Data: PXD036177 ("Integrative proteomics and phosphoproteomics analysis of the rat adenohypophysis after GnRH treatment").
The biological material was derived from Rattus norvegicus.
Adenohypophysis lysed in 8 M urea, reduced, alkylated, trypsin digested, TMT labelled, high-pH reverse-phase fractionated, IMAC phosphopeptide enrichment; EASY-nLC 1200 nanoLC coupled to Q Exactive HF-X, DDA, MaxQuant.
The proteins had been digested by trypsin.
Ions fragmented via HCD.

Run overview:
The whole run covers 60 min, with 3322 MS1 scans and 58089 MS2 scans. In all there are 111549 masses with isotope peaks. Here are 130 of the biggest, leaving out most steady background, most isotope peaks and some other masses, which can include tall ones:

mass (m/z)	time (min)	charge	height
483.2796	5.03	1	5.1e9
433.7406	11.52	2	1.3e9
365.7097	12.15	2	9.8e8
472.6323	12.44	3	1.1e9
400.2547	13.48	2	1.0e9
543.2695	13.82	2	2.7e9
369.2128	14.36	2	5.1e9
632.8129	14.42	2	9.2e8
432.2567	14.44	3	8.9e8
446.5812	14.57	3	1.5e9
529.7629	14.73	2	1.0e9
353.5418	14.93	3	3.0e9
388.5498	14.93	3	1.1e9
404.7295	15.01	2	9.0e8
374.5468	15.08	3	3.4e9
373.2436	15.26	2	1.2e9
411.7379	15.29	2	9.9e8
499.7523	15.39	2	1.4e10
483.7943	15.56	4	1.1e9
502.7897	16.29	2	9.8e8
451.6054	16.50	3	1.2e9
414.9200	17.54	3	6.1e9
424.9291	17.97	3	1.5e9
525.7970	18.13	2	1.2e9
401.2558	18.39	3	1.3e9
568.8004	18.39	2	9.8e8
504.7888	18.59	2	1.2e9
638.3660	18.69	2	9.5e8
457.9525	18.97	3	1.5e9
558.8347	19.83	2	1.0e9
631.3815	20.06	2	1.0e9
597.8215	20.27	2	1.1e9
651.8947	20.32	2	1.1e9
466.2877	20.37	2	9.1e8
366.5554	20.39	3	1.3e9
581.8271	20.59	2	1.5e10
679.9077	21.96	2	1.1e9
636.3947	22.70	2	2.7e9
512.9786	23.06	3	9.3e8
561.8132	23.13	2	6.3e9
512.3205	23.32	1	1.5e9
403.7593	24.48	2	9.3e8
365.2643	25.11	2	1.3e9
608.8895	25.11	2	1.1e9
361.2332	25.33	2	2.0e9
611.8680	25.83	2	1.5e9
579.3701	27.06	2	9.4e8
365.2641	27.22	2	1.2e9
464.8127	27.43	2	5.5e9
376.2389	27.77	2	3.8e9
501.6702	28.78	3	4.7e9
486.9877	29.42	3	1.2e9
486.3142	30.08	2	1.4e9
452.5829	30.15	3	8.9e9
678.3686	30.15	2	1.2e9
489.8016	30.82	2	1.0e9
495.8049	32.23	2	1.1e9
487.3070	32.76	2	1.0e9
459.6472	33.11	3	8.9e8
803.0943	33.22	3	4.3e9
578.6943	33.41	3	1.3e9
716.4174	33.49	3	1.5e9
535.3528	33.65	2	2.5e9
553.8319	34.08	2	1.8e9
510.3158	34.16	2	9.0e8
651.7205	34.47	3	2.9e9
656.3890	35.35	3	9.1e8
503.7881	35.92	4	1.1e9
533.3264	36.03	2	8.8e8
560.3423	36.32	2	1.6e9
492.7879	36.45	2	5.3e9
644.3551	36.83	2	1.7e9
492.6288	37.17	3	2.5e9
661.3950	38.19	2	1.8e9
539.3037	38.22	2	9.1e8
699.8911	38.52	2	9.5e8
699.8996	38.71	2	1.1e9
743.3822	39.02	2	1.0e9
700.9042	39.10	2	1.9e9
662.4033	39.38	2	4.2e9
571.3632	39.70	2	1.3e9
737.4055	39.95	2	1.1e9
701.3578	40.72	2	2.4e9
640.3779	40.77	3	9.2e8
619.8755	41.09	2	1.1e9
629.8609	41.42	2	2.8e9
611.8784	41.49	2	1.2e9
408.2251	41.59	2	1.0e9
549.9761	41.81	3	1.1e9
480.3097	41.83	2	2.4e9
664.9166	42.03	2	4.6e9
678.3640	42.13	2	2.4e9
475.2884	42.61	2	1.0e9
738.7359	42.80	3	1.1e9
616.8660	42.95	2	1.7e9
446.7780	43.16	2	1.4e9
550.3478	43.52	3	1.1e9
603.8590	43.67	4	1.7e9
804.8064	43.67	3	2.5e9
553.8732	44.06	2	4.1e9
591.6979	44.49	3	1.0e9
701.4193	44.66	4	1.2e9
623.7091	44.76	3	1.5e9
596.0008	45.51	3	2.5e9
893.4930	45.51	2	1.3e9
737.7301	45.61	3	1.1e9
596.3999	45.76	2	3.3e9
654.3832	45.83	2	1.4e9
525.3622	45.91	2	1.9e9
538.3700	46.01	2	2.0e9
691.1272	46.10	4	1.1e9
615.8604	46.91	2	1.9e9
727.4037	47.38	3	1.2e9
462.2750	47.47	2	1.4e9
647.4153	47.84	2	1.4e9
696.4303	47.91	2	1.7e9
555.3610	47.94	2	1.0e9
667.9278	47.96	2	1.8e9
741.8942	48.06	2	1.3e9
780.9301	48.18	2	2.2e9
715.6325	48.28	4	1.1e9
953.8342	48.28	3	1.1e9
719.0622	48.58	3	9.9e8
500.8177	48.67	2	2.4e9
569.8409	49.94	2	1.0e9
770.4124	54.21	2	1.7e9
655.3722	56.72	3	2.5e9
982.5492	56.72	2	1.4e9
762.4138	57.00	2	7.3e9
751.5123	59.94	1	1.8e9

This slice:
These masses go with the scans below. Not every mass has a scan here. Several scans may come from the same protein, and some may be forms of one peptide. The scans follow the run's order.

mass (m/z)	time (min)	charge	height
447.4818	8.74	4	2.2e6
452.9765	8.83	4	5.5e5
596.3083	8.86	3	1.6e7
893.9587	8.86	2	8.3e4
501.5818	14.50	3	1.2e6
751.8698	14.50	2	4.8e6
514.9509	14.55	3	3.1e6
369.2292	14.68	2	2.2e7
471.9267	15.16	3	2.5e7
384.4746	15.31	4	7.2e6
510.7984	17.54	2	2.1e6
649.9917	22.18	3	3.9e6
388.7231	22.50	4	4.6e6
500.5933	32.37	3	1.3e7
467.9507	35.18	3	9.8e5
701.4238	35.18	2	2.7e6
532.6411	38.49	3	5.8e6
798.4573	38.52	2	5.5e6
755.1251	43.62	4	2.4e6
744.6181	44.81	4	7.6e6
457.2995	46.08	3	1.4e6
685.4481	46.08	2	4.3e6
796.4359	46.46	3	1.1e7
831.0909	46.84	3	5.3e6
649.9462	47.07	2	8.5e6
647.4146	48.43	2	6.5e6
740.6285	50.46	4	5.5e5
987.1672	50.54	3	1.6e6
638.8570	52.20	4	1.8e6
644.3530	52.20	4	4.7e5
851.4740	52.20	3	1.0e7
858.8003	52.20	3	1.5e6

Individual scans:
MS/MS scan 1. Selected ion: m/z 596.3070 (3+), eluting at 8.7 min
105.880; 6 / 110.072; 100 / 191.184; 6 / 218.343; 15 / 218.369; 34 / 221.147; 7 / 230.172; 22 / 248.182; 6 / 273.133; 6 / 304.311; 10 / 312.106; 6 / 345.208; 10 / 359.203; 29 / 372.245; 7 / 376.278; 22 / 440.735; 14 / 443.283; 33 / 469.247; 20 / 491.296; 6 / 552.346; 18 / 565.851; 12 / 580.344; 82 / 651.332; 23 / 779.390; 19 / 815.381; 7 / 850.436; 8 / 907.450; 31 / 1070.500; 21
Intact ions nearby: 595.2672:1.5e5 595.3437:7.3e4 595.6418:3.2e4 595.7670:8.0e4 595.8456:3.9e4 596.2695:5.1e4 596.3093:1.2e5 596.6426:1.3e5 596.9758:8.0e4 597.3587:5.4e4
Sequence: [TMT6plex]-AAAHHYGAQC[Carbamidomethyl]DK[TMT6plex] (near certain, 99%)
Ions assigned: imm(H) 110.072, tag ion 230.172, b5++ 359.203, b2 372.245, y1 376.278, b6++ 440.735, b3 443.283, b7++ 469.247, y2 491.296, a4 552.346, b4 580.344, y3 651.332, y4 779.390, y5 850.436, y6 907.450, y7 1070.500

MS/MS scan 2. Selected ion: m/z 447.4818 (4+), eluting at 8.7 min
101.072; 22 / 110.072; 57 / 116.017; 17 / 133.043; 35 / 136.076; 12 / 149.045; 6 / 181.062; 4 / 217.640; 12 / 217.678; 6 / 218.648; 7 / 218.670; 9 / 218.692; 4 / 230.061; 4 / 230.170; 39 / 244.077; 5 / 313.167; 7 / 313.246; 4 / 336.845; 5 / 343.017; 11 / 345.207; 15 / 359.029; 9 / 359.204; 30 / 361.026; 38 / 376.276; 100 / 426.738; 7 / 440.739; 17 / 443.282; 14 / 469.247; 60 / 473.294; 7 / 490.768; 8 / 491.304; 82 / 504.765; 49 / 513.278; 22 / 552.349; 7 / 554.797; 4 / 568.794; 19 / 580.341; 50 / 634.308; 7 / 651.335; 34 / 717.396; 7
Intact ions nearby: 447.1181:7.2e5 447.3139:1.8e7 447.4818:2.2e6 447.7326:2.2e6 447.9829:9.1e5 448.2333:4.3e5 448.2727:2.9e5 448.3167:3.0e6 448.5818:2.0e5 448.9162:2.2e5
The same neutral mass as scan 1, at another charge and at about the same time. The peaks in common include that scan's b3, b4, b5++, b6++, b7++, y1, y2 and y3.
Sequence: [TMT6plex]-AAAHHYGAQC[Carbamidomethyl]DK[TMT6plex] (near certain, 99%)
Ions assigned: imm(Q) 101.072, imm(H) 110.072, imm(C(cam)) 133.043, imm(Y) 136.076, tag ion 230.170, b7+++ 313.167, b8+++ 336.845, b5++ 359.204, y1 376.276, b6++ 440.739, b3 443.282, b7++ 469.247, y2-H2O 473.294, y2 491.304, b8++ 504.765, a4 552.349, b9++ 568.794, b4 580.341, y3-NH3 634.308, y3 651.335, b5 717.396

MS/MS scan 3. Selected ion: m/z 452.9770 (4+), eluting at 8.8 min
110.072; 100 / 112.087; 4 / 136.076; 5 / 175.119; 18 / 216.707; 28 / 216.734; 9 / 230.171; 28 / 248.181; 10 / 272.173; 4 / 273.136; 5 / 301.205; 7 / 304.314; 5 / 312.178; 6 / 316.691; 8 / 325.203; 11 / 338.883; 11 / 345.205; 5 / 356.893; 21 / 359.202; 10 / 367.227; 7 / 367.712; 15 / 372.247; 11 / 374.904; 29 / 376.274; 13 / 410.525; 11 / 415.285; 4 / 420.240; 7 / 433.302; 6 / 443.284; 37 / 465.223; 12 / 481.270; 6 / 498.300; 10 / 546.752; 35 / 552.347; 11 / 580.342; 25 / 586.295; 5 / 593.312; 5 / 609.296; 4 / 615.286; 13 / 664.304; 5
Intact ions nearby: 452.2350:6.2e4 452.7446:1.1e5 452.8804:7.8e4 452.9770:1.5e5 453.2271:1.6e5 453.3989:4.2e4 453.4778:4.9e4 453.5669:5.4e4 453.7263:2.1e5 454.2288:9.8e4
Relative to scan 1, the neutral mass is about 21.98 Da heavier. Recurring here: scan 1's b2, b3, b4, b5++ and y1.
Sequence: [TMT6plex]-AAAHHYGAQC[Carbamidomethyl]DK[TMT6plex], carrying a sodium ion in place of a proton (+21.982 Da) at an undetermined site (very likely, 90%)
Ions assigned: imm(H) 110.072, imm(Y) 136.076, tag ion 230.171, b1 301.205, b5++ 359.202, b2 372.247, y1 376.274, y8+++ 410.525, a3 415.285, b3 443.284, y6++ 465.223, y7++ 546.752, a4 552.347, b4 580.342, y8++ 615.286

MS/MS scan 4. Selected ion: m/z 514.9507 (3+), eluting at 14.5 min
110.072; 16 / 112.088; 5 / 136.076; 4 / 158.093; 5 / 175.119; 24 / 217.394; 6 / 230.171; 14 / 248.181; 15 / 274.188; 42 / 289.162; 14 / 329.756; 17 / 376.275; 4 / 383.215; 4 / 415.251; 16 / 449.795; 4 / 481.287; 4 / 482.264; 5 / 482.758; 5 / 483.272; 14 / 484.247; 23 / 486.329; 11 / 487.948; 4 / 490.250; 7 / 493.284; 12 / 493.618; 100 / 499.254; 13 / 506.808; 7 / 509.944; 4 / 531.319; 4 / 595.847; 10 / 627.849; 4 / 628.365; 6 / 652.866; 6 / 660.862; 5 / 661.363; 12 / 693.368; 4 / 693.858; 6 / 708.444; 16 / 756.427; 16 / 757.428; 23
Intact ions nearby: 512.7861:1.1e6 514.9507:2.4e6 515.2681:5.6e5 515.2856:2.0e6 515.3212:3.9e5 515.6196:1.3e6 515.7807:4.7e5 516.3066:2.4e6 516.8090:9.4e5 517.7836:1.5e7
Sequence: [TMT6plex]-K[TMT6plex]VM[Oxidation]EYENR (very likely, 90%)
Ions assigned: imm(R-NH3) 112.088, imm(Y) 136.076, y1-NH3 158.093, y1 175.119, tag ion 230.171, y2 289.162, prec-CH4SO+++ 493.618, b6++ 627.849

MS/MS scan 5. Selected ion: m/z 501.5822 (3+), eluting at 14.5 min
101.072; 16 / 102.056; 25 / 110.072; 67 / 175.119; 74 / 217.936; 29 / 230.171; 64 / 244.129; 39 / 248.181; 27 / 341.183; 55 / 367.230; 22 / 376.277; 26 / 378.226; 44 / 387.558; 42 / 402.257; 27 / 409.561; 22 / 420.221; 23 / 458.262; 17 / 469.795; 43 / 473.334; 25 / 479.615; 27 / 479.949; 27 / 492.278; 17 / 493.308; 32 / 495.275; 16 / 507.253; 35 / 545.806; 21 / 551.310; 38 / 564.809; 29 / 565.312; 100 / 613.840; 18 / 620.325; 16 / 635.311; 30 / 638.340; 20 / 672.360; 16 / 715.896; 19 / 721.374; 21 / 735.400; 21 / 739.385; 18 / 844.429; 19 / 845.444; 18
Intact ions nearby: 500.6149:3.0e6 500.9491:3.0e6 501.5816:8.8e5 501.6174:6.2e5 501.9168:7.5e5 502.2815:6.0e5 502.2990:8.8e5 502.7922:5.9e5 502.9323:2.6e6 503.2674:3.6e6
Sequence: [TMT6plex]-FSSSTEQSSASR (near certain, 99%)
Ions assigned: imm(Q) 101.072, imm(E) 102.056, y1 175.119, tag ion 230.171, y4 420.221, y5 507.253, b3 551.310, b4-H2O 620.325, y6 635.311, b4 638.340, b5-H2O 721.374, b5 739.385

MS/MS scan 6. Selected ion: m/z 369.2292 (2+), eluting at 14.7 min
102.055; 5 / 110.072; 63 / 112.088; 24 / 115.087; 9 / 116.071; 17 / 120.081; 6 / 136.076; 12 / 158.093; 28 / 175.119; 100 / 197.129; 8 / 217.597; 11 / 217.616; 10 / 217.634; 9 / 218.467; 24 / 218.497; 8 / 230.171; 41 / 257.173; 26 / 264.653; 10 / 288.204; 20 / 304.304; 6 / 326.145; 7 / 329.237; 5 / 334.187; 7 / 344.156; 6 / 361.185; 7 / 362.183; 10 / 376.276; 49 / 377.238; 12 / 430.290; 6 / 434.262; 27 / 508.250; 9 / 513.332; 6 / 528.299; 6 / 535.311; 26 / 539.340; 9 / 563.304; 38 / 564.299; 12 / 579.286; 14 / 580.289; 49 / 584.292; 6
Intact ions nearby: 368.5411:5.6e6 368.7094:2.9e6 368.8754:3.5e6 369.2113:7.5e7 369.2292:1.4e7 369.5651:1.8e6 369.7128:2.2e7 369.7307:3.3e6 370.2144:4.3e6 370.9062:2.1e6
Sequence: no peptide assigned

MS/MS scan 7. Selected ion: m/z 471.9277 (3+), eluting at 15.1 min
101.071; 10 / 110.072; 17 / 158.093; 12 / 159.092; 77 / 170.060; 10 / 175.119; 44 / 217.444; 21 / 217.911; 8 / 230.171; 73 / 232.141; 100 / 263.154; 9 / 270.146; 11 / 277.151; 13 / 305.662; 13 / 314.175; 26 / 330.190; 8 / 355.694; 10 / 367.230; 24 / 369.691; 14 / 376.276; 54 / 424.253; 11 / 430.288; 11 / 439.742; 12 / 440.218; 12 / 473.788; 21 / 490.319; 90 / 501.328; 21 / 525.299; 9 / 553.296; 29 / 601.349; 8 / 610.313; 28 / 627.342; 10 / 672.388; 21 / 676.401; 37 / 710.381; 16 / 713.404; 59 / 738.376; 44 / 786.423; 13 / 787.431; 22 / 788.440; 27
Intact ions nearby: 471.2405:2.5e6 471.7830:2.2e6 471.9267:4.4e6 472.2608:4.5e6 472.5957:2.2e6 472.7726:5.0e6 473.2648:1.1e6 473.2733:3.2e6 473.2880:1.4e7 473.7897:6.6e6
Sequence: [TMT6plex]-HGEGQWNK[TMT6plex] (near certain, 99%)
Ions assigned: imm(Q) 101.071, imm(H) 110.072, imm(W) 159.092, tag ion 230.171, b3++ 277.151, b4++ 305.662, y3-NH3++ 330.190, b1 367.230, b5++ 369.691, y1 376.276, b2 424.253, y2 490.319, a3 525.299, b3 553.296, b4 610.313, y3 676.401, a5 710.381, b5 738.376, y4-NH3 787.431

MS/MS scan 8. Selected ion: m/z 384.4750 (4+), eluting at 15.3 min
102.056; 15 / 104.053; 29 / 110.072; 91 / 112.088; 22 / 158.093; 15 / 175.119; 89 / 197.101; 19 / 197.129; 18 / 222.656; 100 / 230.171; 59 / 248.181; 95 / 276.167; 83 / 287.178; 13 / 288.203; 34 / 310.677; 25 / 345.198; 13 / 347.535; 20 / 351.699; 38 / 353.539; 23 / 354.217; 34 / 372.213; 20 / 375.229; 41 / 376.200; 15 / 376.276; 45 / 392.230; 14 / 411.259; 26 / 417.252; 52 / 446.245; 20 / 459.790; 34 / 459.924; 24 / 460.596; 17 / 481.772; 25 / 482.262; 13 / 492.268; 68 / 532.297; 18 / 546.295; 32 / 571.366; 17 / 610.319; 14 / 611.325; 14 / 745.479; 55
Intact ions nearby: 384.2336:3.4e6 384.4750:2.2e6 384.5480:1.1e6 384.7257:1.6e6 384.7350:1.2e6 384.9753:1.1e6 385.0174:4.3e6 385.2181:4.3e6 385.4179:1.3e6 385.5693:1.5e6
Sequence: [TMT6plex]-MK[TMT6plex]DEELRR (very likely, 95%)
Ions assigned: imm(E) 102.056, imm(M) 104.053, imm(R-NH3) 112.088, y1-NH3 158.093, y1 175.119, y3++ 222.656, tag ion 230.171, y4++ 287.178, y5++ 351.699, y7+++ 392.230, b3++ 417.252, b4++ 481.772, b5++ 546.295

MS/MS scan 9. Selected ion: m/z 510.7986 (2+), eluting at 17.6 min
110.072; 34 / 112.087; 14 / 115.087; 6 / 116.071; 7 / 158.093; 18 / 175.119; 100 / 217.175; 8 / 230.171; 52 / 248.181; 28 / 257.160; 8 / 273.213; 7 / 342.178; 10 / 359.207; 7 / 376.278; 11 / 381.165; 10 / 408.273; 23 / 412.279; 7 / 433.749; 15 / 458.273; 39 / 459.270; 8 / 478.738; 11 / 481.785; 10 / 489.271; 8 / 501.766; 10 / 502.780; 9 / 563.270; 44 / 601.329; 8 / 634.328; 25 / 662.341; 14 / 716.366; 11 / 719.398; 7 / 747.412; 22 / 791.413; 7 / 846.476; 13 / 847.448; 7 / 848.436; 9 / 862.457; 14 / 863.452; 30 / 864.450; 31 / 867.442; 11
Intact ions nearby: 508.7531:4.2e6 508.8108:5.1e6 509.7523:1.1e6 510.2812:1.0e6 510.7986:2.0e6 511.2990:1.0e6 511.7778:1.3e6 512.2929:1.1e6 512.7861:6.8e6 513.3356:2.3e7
Sequence: [TMT6plex]-STSELVR (near certain, 98%)
Ions assigned: imm(R-NH3) 112.087, y1-NH3 158.093, y1 175.119, tag ion 230.171, y2-NH3 257.160, b4 634.328, b5 747.412, b6 846.476

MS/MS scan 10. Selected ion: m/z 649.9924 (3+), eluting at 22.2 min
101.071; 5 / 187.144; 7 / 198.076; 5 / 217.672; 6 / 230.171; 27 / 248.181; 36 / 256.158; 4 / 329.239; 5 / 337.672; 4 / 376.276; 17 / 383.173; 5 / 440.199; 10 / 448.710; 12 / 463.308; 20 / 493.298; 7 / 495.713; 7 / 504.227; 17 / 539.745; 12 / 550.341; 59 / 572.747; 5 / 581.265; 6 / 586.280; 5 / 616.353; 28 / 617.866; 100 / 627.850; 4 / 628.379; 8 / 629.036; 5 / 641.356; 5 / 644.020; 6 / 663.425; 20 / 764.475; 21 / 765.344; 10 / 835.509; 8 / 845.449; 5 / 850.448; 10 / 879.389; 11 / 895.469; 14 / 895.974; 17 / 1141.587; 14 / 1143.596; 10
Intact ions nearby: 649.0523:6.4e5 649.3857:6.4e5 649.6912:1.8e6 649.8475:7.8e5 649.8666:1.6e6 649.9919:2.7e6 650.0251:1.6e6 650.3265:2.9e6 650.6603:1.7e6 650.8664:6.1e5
Sequence: unassigned

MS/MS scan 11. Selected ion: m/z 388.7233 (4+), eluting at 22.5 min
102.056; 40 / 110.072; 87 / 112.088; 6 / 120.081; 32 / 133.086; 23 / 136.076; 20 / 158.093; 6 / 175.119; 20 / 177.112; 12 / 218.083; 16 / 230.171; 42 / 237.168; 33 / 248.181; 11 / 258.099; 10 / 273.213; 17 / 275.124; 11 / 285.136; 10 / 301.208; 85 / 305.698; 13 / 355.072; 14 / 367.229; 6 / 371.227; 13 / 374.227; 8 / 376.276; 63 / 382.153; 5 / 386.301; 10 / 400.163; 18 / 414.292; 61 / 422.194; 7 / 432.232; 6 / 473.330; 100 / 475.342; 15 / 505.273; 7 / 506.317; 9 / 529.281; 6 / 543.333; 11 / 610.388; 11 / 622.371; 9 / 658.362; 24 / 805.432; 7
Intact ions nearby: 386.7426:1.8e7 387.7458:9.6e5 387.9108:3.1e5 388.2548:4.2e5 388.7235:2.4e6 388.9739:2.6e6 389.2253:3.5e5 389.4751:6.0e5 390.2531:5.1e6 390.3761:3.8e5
Sequence: [TMT6plex]-ALEDFHHPK[TMT6plex] (near certain, 99%)
Ions assigned: imm(E) 102.056, imm(H) 110.072, imm(F) 120.081, tag ion 230.171, y2++ 237.168, a1 273.213, internal HH 275.124, internal FH 285.136, b1 301.208, y3++ 305.698, y4++ 374.227, y1 376.276, a2 386.301, internal DFH 400.163, b2 414.292, internal FHH 422.194, y2 473.330, y6++ 505.273, b3 543.333, y3 610.388, b4 658.362, b5 805.432

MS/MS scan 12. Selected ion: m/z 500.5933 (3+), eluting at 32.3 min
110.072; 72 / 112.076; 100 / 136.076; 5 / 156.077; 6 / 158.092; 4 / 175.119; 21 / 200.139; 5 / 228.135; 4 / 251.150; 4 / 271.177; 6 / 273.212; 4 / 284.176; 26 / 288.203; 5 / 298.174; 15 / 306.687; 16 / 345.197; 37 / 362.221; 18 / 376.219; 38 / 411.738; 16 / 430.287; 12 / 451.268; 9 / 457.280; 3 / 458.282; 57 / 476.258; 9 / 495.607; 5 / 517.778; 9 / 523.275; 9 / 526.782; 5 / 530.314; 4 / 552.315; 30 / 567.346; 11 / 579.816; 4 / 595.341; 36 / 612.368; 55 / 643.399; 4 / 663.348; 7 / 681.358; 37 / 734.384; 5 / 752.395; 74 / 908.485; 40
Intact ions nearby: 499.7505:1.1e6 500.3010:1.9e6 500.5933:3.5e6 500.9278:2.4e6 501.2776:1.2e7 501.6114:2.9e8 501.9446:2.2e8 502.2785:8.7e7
Sequence: [TMT6plex]-TAAGLMHTFNAH (long shot, 25%); other (likely, 75%)
Ions assigned: imm(H) 110.072, y1 156.077, b4 530.314, b5 643.399

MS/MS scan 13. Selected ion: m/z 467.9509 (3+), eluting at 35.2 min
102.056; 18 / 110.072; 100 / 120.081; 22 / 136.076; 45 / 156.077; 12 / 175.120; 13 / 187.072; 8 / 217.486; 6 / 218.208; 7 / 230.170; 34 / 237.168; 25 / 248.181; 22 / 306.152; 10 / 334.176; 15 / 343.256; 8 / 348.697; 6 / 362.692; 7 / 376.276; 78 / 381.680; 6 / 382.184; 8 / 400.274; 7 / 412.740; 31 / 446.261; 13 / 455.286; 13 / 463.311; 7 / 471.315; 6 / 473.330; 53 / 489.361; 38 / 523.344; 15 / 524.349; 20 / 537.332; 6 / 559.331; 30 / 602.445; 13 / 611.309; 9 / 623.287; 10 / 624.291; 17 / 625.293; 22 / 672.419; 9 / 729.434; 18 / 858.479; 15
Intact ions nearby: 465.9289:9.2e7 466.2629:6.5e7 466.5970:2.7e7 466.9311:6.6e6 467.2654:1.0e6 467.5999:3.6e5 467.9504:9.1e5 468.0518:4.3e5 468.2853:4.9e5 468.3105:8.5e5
Sequence: [TMT6plex]-TIDIGEAPK[TMT6plex] (near certain, 98%)
Ions assigned: imm(E) 102.056, tag ion 230.170, y2++ 237.168, y1 376.276, y2 473.330, b3 559.331, b4 672.419, b5 729.434, b6 858.479

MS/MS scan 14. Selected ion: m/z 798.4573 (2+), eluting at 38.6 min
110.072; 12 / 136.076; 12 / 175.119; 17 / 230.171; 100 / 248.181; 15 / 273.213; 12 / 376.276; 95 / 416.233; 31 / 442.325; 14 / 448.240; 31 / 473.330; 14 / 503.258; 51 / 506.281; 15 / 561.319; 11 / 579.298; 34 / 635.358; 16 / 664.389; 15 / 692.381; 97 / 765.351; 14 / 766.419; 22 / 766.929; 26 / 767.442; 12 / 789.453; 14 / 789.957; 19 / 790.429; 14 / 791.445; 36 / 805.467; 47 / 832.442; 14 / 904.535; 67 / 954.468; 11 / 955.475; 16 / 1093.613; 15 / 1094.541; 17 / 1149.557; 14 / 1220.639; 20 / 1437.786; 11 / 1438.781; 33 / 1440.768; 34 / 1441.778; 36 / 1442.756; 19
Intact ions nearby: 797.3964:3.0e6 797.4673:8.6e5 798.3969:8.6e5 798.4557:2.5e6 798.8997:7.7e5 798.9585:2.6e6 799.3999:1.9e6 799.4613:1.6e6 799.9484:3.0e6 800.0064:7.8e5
Sequence: [TMT6plex]-GEYILVGGSDK[TMT6plex] (near certain, 99%)
Ions assigned: imm(Y) 136.076, tag ion 230.171, y1 376.276, b2 416.233, b3 579.298, y4 635.358, a4 664.389, b4 692.381, prec-H2O++ 789.453, prec-H2O++ M+1 789.957, y6 791.445, b5 805.467, b6 904.535, b10 1220.639

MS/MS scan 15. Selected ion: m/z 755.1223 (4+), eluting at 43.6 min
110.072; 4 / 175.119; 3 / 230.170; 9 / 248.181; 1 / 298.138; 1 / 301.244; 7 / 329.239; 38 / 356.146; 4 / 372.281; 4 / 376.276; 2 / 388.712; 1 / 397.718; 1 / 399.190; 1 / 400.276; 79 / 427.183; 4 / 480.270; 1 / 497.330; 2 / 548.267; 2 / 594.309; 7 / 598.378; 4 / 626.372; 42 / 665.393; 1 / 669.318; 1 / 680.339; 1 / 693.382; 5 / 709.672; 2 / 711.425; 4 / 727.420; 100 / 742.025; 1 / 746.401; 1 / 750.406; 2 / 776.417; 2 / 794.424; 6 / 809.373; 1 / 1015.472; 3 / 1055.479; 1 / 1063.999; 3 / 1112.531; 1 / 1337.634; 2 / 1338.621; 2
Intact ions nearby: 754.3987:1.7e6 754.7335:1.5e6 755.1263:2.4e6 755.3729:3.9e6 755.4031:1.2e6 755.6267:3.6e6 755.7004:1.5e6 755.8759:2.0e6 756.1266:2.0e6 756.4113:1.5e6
Sequence: [TMT6plex]-SYNVTPPPIEESHPFFHEIYNDR (very likely, 90%)
Ions assigned: imm(H) 110.072, y1 175.119, tag ion 230.170, b2 480.270, b3 594.309, y10++ 669.318, y5 680.339, b4 693.382, y17+++ 709.672, y18+++ 742.025, b5-H2O 776.417, b5 794.424, y6 809.373, y16++ 1015.472, y17-NH3++ 1055.479, y17++ 1063.999, y18++ 1112.531, y10 1337.634

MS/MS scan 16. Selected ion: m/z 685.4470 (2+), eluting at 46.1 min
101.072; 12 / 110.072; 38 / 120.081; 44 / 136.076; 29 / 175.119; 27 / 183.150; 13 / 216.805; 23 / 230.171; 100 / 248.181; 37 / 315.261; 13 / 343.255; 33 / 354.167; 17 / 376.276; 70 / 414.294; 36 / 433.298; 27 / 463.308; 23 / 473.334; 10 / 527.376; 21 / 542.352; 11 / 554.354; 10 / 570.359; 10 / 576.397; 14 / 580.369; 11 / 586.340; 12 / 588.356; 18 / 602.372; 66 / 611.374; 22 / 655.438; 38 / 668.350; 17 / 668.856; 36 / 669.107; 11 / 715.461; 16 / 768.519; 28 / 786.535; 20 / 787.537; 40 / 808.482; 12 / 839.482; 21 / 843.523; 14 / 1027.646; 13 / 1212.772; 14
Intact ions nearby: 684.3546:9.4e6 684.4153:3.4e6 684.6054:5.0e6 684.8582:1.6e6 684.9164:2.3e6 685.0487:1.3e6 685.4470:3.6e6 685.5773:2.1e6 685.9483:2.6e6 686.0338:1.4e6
Sequence: [TMT6plex]-LAIQLPEK[TMT6plex] (near certain, 99%)
Ions assigned: imm(Q) 101.072, tag ion 230.171, a1 315.261, b1 343.255, y1 376.276, b2 414.294, b3 527.376, y3 602.372, b4 655.438, y4 715.461, b5 768.519, y5 843.523, y7 1027.646

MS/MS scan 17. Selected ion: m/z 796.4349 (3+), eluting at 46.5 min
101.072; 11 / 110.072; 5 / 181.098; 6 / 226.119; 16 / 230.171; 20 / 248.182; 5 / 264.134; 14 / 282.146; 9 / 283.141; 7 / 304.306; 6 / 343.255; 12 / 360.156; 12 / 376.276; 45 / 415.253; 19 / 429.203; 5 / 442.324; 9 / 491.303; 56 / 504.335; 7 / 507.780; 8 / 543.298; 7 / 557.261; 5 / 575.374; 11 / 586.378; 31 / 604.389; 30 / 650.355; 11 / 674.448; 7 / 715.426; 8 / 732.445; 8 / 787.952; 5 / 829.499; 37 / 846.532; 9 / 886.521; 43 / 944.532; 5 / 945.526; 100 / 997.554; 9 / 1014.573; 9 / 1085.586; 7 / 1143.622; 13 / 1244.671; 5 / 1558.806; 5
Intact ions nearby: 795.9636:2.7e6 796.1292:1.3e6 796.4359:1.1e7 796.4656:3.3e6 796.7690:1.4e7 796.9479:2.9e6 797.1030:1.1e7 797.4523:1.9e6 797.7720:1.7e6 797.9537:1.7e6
Sequence: [TMT6plex]-IVGSPFDPTTEQGPQIDK[TMT6plex] (near certain, 99%)
Ions assigned: imm(Q) 101.072, internal PQ 226.119, tag ion 230.171, internal QGP 283.141, b1 343.255, internal PFD 360.156, y1 376.276, y5++ 415.253, b2 442.324, y2 491.303, internal PTTEQ 557.261, b4 586.378, y3 604.389, y4-NH3 715.426, y4 732.445, y5 829.499, y6 886.521, b7 945.526, y7-NH3 997.554, y7 1014.573, b9 1143.622, b10 1244.671, b13 1558.806

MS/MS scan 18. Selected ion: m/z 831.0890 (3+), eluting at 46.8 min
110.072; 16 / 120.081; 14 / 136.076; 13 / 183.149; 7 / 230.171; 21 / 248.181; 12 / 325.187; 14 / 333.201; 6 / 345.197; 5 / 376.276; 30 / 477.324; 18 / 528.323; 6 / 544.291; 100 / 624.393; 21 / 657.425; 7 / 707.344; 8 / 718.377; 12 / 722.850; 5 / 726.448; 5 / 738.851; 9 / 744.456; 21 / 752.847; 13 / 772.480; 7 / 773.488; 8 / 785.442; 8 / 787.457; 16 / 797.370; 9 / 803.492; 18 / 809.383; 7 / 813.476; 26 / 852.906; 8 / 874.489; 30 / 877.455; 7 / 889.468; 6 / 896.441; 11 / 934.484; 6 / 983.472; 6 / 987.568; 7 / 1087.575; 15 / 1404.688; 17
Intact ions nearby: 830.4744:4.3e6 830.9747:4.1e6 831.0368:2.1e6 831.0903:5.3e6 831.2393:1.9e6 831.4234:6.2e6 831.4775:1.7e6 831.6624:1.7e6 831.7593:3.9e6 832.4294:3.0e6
Sequence: [TMT6plex]-DRPLNFDPC[Carbamidomethyl]C[Carbamidomethyl]ISYFTK[TMT6plex] (near certain, 99%)
Ions assigned: imm(F) 120.081, imm(Y) 136.076, tag ion 230.171, internal PLN 325.187, b1 345.197, y1 376.276, y2 477.324, b7++ 544.291, y3 624.393, b10++ 752.847, y4 787.457, b11++ 809.383, b12++ 852.906, y5 874.489, y6 987.568, b7 1087.575, y9 1404.688

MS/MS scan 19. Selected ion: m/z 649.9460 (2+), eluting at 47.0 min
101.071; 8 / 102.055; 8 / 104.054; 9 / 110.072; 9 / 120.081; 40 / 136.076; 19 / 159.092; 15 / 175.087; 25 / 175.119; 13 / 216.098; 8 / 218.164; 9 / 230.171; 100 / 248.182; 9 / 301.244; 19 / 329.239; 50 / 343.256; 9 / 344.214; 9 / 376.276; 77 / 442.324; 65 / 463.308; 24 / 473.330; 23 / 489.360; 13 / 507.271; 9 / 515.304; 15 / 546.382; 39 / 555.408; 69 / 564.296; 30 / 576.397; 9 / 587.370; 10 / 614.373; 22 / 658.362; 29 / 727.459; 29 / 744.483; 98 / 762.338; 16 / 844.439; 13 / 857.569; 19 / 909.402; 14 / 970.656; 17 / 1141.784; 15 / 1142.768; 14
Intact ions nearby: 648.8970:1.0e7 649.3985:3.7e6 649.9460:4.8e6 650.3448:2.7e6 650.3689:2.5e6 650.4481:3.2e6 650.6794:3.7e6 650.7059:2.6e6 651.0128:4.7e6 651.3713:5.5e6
Sequence: [TMT6plex]-VLLPAISK[TMT6plex] (near certain, 99%)
Ions assigned: tag ion 230.171, a1 301.244, b1 329.239, y1 376.276, b2 442.324, y2 463.308, b3 555.408, y3 576.397, y5-NH3 727.459, y5 744.483, y6 857.569, y7 970.656
Probably co-isolated: [TMT6plex]-IGDVLVSQFSGENAER (3+, m/z 650.68): y1 175.119, b3 515.304, b4 614.373, y7 762.338, y8 909.402

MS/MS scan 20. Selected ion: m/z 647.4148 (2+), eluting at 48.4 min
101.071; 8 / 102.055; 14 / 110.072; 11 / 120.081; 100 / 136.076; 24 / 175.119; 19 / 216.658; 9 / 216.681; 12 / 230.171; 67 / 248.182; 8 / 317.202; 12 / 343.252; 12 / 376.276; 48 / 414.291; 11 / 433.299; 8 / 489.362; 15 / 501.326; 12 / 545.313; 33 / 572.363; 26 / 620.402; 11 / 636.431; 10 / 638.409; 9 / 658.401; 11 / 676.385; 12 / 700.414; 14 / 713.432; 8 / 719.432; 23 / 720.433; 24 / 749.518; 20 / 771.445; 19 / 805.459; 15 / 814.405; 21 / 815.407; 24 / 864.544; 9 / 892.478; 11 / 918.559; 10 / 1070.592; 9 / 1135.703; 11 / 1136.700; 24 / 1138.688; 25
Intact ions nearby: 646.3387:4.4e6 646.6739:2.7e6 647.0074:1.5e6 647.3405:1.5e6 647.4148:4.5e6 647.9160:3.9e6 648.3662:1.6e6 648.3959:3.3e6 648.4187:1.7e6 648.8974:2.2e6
Sequence: [TMT6plex]-SLDLFIK[TMT6plex] (near certain, 99%)
Ions assigned: imm(F) 120.081, tag ion 230.171, b1 317.202, y1 376.276, y2 489.362, b3 545.313, y3 636.431, prec-H2O++ 638.409, b4 658.401, y4 749.518, b5 805.459, y5 864.544, b6 918.559

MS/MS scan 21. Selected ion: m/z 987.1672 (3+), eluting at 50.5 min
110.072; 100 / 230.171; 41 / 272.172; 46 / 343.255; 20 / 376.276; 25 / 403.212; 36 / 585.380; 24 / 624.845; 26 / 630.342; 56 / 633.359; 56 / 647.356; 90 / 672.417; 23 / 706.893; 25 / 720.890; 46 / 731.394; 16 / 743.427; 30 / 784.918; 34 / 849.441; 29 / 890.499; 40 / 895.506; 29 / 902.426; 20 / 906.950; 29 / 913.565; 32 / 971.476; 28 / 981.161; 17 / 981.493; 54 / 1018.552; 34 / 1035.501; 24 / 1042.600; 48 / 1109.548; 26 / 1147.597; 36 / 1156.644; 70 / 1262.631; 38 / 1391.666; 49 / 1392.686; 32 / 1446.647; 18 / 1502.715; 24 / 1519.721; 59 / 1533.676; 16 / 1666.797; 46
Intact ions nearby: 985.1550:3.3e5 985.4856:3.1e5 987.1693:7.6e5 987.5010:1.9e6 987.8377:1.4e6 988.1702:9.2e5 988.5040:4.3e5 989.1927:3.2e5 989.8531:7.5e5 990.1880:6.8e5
Sequence: [TMT6plex]-LLESLQENHFQEDEQFLGAVMPR (near certain, 99%)
Ions assigned: imm(H) 110.072, tag ion 230.171, y2 272.172, b1 343.255, y3 403.212, b3 585.380, y6 630.342, b9++ 647.356, b4 672.417, b10++ 720.890, y7 743.427, b11++ 784.918, b12++ 849.441, y8 890.499, y15++ 902.426, b13++ 906.950, b6 913.565, b14++ 971.476, prec-H2O+++ 981.161, prec-NH3+++ 981.493, y9 1018.552, b15++ 1035.501, b7 1042.600, y10 1147.597, b8 1156.644, y11 1262.631, y12 1391.666, y13-NH3 1502.715, y13 1519.721, y14 1666.797

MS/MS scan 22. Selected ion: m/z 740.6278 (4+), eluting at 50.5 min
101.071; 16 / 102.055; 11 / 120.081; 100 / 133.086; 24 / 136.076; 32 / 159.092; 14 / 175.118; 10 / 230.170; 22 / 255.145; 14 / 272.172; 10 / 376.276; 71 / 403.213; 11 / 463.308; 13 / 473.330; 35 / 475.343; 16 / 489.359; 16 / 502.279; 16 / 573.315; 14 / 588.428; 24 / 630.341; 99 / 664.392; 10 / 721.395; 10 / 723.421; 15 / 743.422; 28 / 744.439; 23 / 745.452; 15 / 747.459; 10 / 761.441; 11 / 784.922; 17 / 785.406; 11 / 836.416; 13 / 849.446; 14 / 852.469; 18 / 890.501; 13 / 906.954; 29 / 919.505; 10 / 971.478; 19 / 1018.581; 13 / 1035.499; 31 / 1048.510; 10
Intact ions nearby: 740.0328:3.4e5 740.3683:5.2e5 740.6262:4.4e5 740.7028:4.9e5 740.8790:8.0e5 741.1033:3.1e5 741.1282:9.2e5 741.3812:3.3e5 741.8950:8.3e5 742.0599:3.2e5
Same neutral mass as scan 21, at another charge and at about the same time. Shared peaks include scan 21's b13++, b14++, b15++, y2, y3, y6, y7 and y8.
Sequence: [TMT6plex]-LLESLQENHFQEDEQFLGAVMPR (near certain, 99%)
Ions assigned: imm(Q) 101.071, imm(E) 102.055, imm(F) 120.081, y1 175.118, tag ion 230.170, y2-NH3 255.145, y2 272.172, y3 403.213, y4 502.279, y5 573.315, y6 630.341, y7 743.422, b11++ 784.922, b12++ 849.446, y8 890.501, b13++ 906.954, b14++ 971.478, b15++ 1035.499

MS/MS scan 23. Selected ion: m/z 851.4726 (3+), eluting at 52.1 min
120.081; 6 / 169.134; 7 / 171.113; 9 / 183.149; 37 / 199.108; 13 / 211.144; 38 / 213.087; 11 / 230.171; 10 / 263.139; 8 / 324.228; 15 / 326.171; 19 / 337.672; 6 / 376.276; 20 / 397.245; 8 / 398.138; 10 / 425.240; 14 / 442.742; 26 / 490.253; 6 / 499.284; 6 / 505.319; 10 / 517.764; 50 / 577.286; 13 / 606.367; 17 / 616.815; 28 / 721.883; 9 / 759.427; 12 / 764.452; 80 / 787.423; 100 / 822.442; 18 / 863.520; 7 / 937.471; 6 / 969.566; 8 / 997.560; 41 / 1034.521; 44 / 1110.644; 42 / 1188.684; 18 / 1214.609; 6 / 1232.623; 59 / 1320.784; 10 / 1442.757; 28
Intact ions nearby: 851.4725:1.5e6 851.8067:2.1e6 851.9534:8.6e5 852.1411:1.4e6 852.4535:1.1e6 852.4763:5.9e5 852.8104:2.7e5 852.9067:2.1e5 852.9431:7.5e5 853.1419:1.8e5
Sequence: [TMT6plex]-MESPIPILPLPTPDSETEK[TMT6plex] (near certain, 99%)
Ions assigned: internal PT-CO 171.113, internal PI-CO 183.149, internal PT 199.108, internal PI 211.144, internal PD 213.087, tag ion 230.171, internal IPI 324.228, y1 376.276, b2 490.253, y2 505.319, y7++ 517.764, b3 577.286, y3 606.367, y9++ 616.815, y11++ 721.883, a5 759.427, b5 787.423, y5 822.442, y6 937.471, a7 969.566, b7 997.560, y7 1034.521, b8 1110.644, y9-H2O 1214.609, y9 1232.623, b10 1320.784, y11 1442.757

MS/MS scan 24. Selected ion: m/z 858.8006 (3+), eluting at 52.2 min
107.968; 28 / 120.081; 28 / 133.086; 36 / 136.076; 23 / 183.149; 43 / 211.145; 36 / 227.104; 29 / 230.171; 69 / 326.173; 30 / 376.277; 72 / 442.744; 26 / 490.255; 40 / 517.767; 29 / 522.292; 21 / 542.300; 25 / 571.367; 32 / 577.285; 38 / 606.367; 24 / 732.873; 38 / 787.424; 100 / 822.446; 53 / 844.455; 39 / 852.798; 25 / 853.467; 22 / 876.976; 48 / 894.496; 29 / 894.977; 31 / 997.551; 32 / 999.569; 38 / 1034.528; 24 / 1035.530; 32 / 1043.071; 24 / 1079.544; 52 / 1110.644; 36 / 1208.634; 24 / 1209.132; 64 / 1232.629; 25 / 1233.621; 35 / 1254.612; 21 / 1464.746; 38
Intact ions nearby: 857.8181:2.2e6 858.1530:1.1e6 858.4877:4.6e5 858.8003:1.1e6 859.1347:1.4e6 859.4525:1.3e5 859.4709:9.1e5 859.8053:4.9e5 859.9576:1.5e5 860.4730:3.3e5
Sequence: unknown

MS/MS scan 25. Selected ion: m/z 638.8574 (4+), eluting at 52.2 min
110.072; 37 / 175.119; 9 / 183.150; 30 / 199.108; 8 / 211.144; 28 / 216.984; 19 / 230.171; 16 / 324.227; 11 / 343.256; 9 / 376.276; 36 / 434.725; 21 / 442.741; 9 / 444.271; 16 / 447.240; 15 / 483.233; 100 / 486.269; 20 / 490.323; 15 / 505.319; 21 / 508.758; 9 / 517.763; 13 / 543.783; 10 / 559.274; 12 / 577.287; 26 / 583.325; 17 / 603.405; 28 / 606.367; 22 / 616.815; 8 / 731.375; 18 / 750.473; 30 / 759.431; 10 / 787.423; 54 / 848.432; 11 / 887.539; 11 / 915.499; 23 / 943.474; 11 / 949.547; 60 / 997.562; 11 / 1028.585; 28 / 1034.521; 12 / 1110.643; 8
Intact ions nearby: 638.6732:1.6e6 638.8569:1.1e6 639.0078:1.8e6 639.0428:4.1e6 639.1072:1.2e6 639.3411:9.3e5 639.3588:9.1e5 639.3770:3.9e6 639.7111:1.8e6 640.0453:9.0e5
Same neutral mass as scan 23, at another charge and at about the same time. Shared peaks include scan 23's b7, b8, y1, y2, y3, y7, y7++ and y9++.
Sequence: [TMT6plex]-MESPIPILPLPTPDSETEK[TMT6plex] (near certain, 99%)
Ions assigned: tag ion 230.171, internal IPI 324.227, y1 376.276, y2 505.319, y7-H2O++ 508.758, y7++ 517.763, b3-H2O 559.274, b3 577.287, y3 606.367, y9++ 616.815, a5 759.431, b5 787.423, b7 997.562, y7 1034.521, b8 1110.643
Probably co-isolated: [TMT6plex]-DALSDLALHFLNK[TMT6plex] (3+, m/z 639.04): y2 490.323, y3 603.405, b5 731.375, y4 750.473, b7 915.499, b8 1028.585

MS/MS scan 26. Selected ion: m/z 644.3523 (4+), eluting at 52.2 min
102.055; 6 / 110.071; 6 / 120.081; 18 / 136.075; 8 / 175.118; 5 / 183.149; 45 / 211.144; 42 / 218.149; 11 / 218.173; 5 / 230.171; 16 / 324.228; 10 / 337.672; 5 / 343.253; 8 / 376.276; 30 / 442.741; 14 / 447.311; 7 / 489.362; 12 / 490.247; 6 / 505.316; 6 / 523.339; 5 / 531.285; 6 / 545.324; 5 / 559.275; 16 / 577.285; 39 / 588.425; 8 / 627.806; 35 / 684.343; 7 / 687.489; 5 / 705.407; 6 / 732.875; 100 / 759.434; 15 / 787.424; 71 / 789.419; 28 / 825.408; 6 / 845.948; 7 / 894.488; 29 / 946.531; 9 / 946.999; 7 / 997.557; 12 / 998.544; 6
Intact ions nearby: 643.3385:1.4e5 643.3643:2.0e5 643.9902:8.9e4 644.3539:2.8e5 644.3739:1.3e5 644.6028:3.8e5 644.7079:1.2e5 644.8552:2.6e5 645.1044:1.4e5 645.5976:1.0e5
Against scan 25, this peptide measures about 21.98 Da heavier. Recurring here: that scan's b3, b5, b7, y1 and y2. Shifted by that mass, divided by the ion's charge: that scan's y9++ to 627.806.
Sequence: [TMT6plex]-MESPIPILPLPTPDSETEK[TMT6plex], carrying a sodium ion in place of a proton (+21.982 Da) at an undetermined site (very likely, 90%)
Ions assigned: imm(E) 102.055, internal PI-CO 183.149, internal PI 211.144, tag ion 230.171, internal IPI 324.228, y1 376.276, b2 490.247, y2 505.316, b3-H2O 559.275, b3 577.285, y9++ 627.806, y10++ 684.343, y11++ 732.875, b5 787.424, y12++ 789.419, y13++ 845.948, y14++ 894.488, b7 997.557

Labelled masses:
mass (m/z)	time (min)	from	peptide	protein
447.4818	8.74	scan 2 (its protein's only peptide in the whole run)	[TMT6plex]-AAAHHYGAQC[Carbamidomethyl]DK[TMT6plex]	Ndufa8 (rests on one peptide)
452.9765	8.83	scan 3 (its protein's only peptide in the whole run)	[TMT6plex]-AAAHHYGAQC[Carbamidomethyl]DK[TMT6plex] + a sodium ion in place of a proton (+21.982 Da) (site open)	Ndufa8 (rests on one peptide)
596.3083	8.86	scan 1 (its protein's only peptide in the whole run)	[TMT6plex]-AAAHHYGAQC[Carbamidomethyl]DK[TMT6plex]	Ndufa8 (rests on one peptide)
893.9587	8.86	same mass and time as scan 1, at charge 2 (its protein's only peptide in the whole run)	[TMT6plex]-AAAHHYGAQC[Carbamidomethyl]DK[TMT6plex]	Ndufa8 (rests on one peptide)
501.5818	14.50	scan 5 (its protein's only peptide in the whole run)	[TMT6plex]-FSSSTEQSSASR	Dvl2 (rests on one peptide)
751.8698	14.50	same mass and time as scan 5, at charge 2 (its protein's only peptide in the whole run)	[TMT6plex]-FSSSTEQSSASR	Dvl2 (rests on one peptide)
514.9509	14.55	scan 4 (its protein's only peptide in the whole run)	[TMT6plex]-K[TMT6plex]VM[Oxidation]EYENR	Micu1 (rests on one peptide)
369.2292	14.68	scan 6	unlabelled	-
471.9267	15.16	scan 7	[TMT6plex]-HGEGQWNK[TMT6plex]	Bpgm
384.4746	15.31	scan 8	[TMT6plex]-MK[TMT6plex]DEELRR	Septin5
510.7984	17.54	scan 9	[TMT6plex]-STSELVR	Heatr1
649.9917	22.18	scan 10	unlabelled	-
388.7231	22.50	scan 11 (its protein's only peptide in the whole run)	[TMT6plex]-ALEDFHHPK[TMT6plex]	Hykk (rests on one peptide)
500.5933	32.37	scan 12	[TMT6plex]-TAAGLMHTFNAH (only a guess)	Sephs1, if the peptide is right
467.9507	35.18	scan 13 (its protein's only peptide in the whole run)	[TMT6plex]-TIDIGEAPK[TMT6plex]	Tmed2 (rests on one peptide)
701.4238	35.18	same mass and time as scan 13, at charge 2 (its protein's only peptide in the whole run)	[TMT6plex]-TIDIGEAPK[TMT6plex]	Tmed2 (rests on one peptide)
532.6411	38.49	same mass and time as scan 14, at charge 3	[TMT6plex]-GEYILVGGSDK[TMT6plex]	Ift122
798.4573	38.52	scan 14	[TMT6plex]-GEYILVGGSDK[TMT6plex]	Ift122
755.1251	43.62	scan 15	[TMT6plex]-SYNVTPPPIEESHPFFHEIYNDR	Bpgm
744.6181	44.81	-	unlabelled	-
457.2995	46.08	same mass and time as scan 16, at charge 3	[TMT6plex]-LAIQLPEK[TMT6plex]	Ift122
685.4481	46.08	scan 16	[TMT6plex]-LAIQLPEK[TMT6plex]	Ift122
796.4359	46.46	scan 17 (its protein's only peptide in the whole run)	[TMT6plex]-IVGSPFDPTTEQGPQIDK[TMT6plex]	Aldh1a2 (rests on one peptide)
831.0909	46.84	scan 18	[TMT6plex]-DRPLNFDPC[Carbamidomethyl]C[Carbamidomethyl]ISYFTK[TMT6plex]	Ift122
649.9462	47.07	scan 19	[TMT6plex]-VLLPAISK[TMT6plex]	Heatr1
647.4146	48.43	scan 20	[TMT6plex]-SLDLFIK[TMT6plex]	Heatr1
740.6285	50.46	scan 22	[TMT6plex]-LLESLQENHFQEDEQFLGAVMPR	Sephs1
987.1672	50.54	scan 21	[TMT6plex]-LLESLQENHFQEDEQFLGAVMPR	Sephs1
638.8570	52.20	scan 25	[TMT6plex]-MESPIPILPLPTPDSETEK[TMT6plex]	Septin5
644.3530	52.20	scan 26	[TMT6plex]-MESPIPILPLPTPDSETEK[TMT6plex] with a sodium ion in place of a proton (+21.982 Da); the site is not settled	Septin5
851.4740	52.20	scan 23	[TMT6plex]-MESPIPILPLPTPDSETEK[TMT6plex]	Septin5
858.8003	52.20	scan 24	unlabelled	-

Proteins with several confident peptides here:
- Scans 7 and 15: 2 peptides of Phosphoglycerate mutase (Bpgm, Q7TP58). These scans cover residues 11-18 and 118-140 of its 395 residues.
- Scans 8, 23, 25 and 26: 2 peptides of Septin-5 (Septin5, Q9JJM9). These scans cover residues 325-343 and 347-354 of its 369 residues.
- Scans 9, 19 and 20: 3 peptides of HEAT repeat-containing protein 1 (Heatr1, M0R3U0). These scans cover residues 1081-1087, 1745-1751 and 1820-1827 of its 2143 residues.
- Scans 14, 16 and 18: 3 peptides of Intraflagellar transport protein 122 homolog (Ift122, A0ABK0LHF1). These scans cover residues 287-313 and 412-419 of its 1252 residues.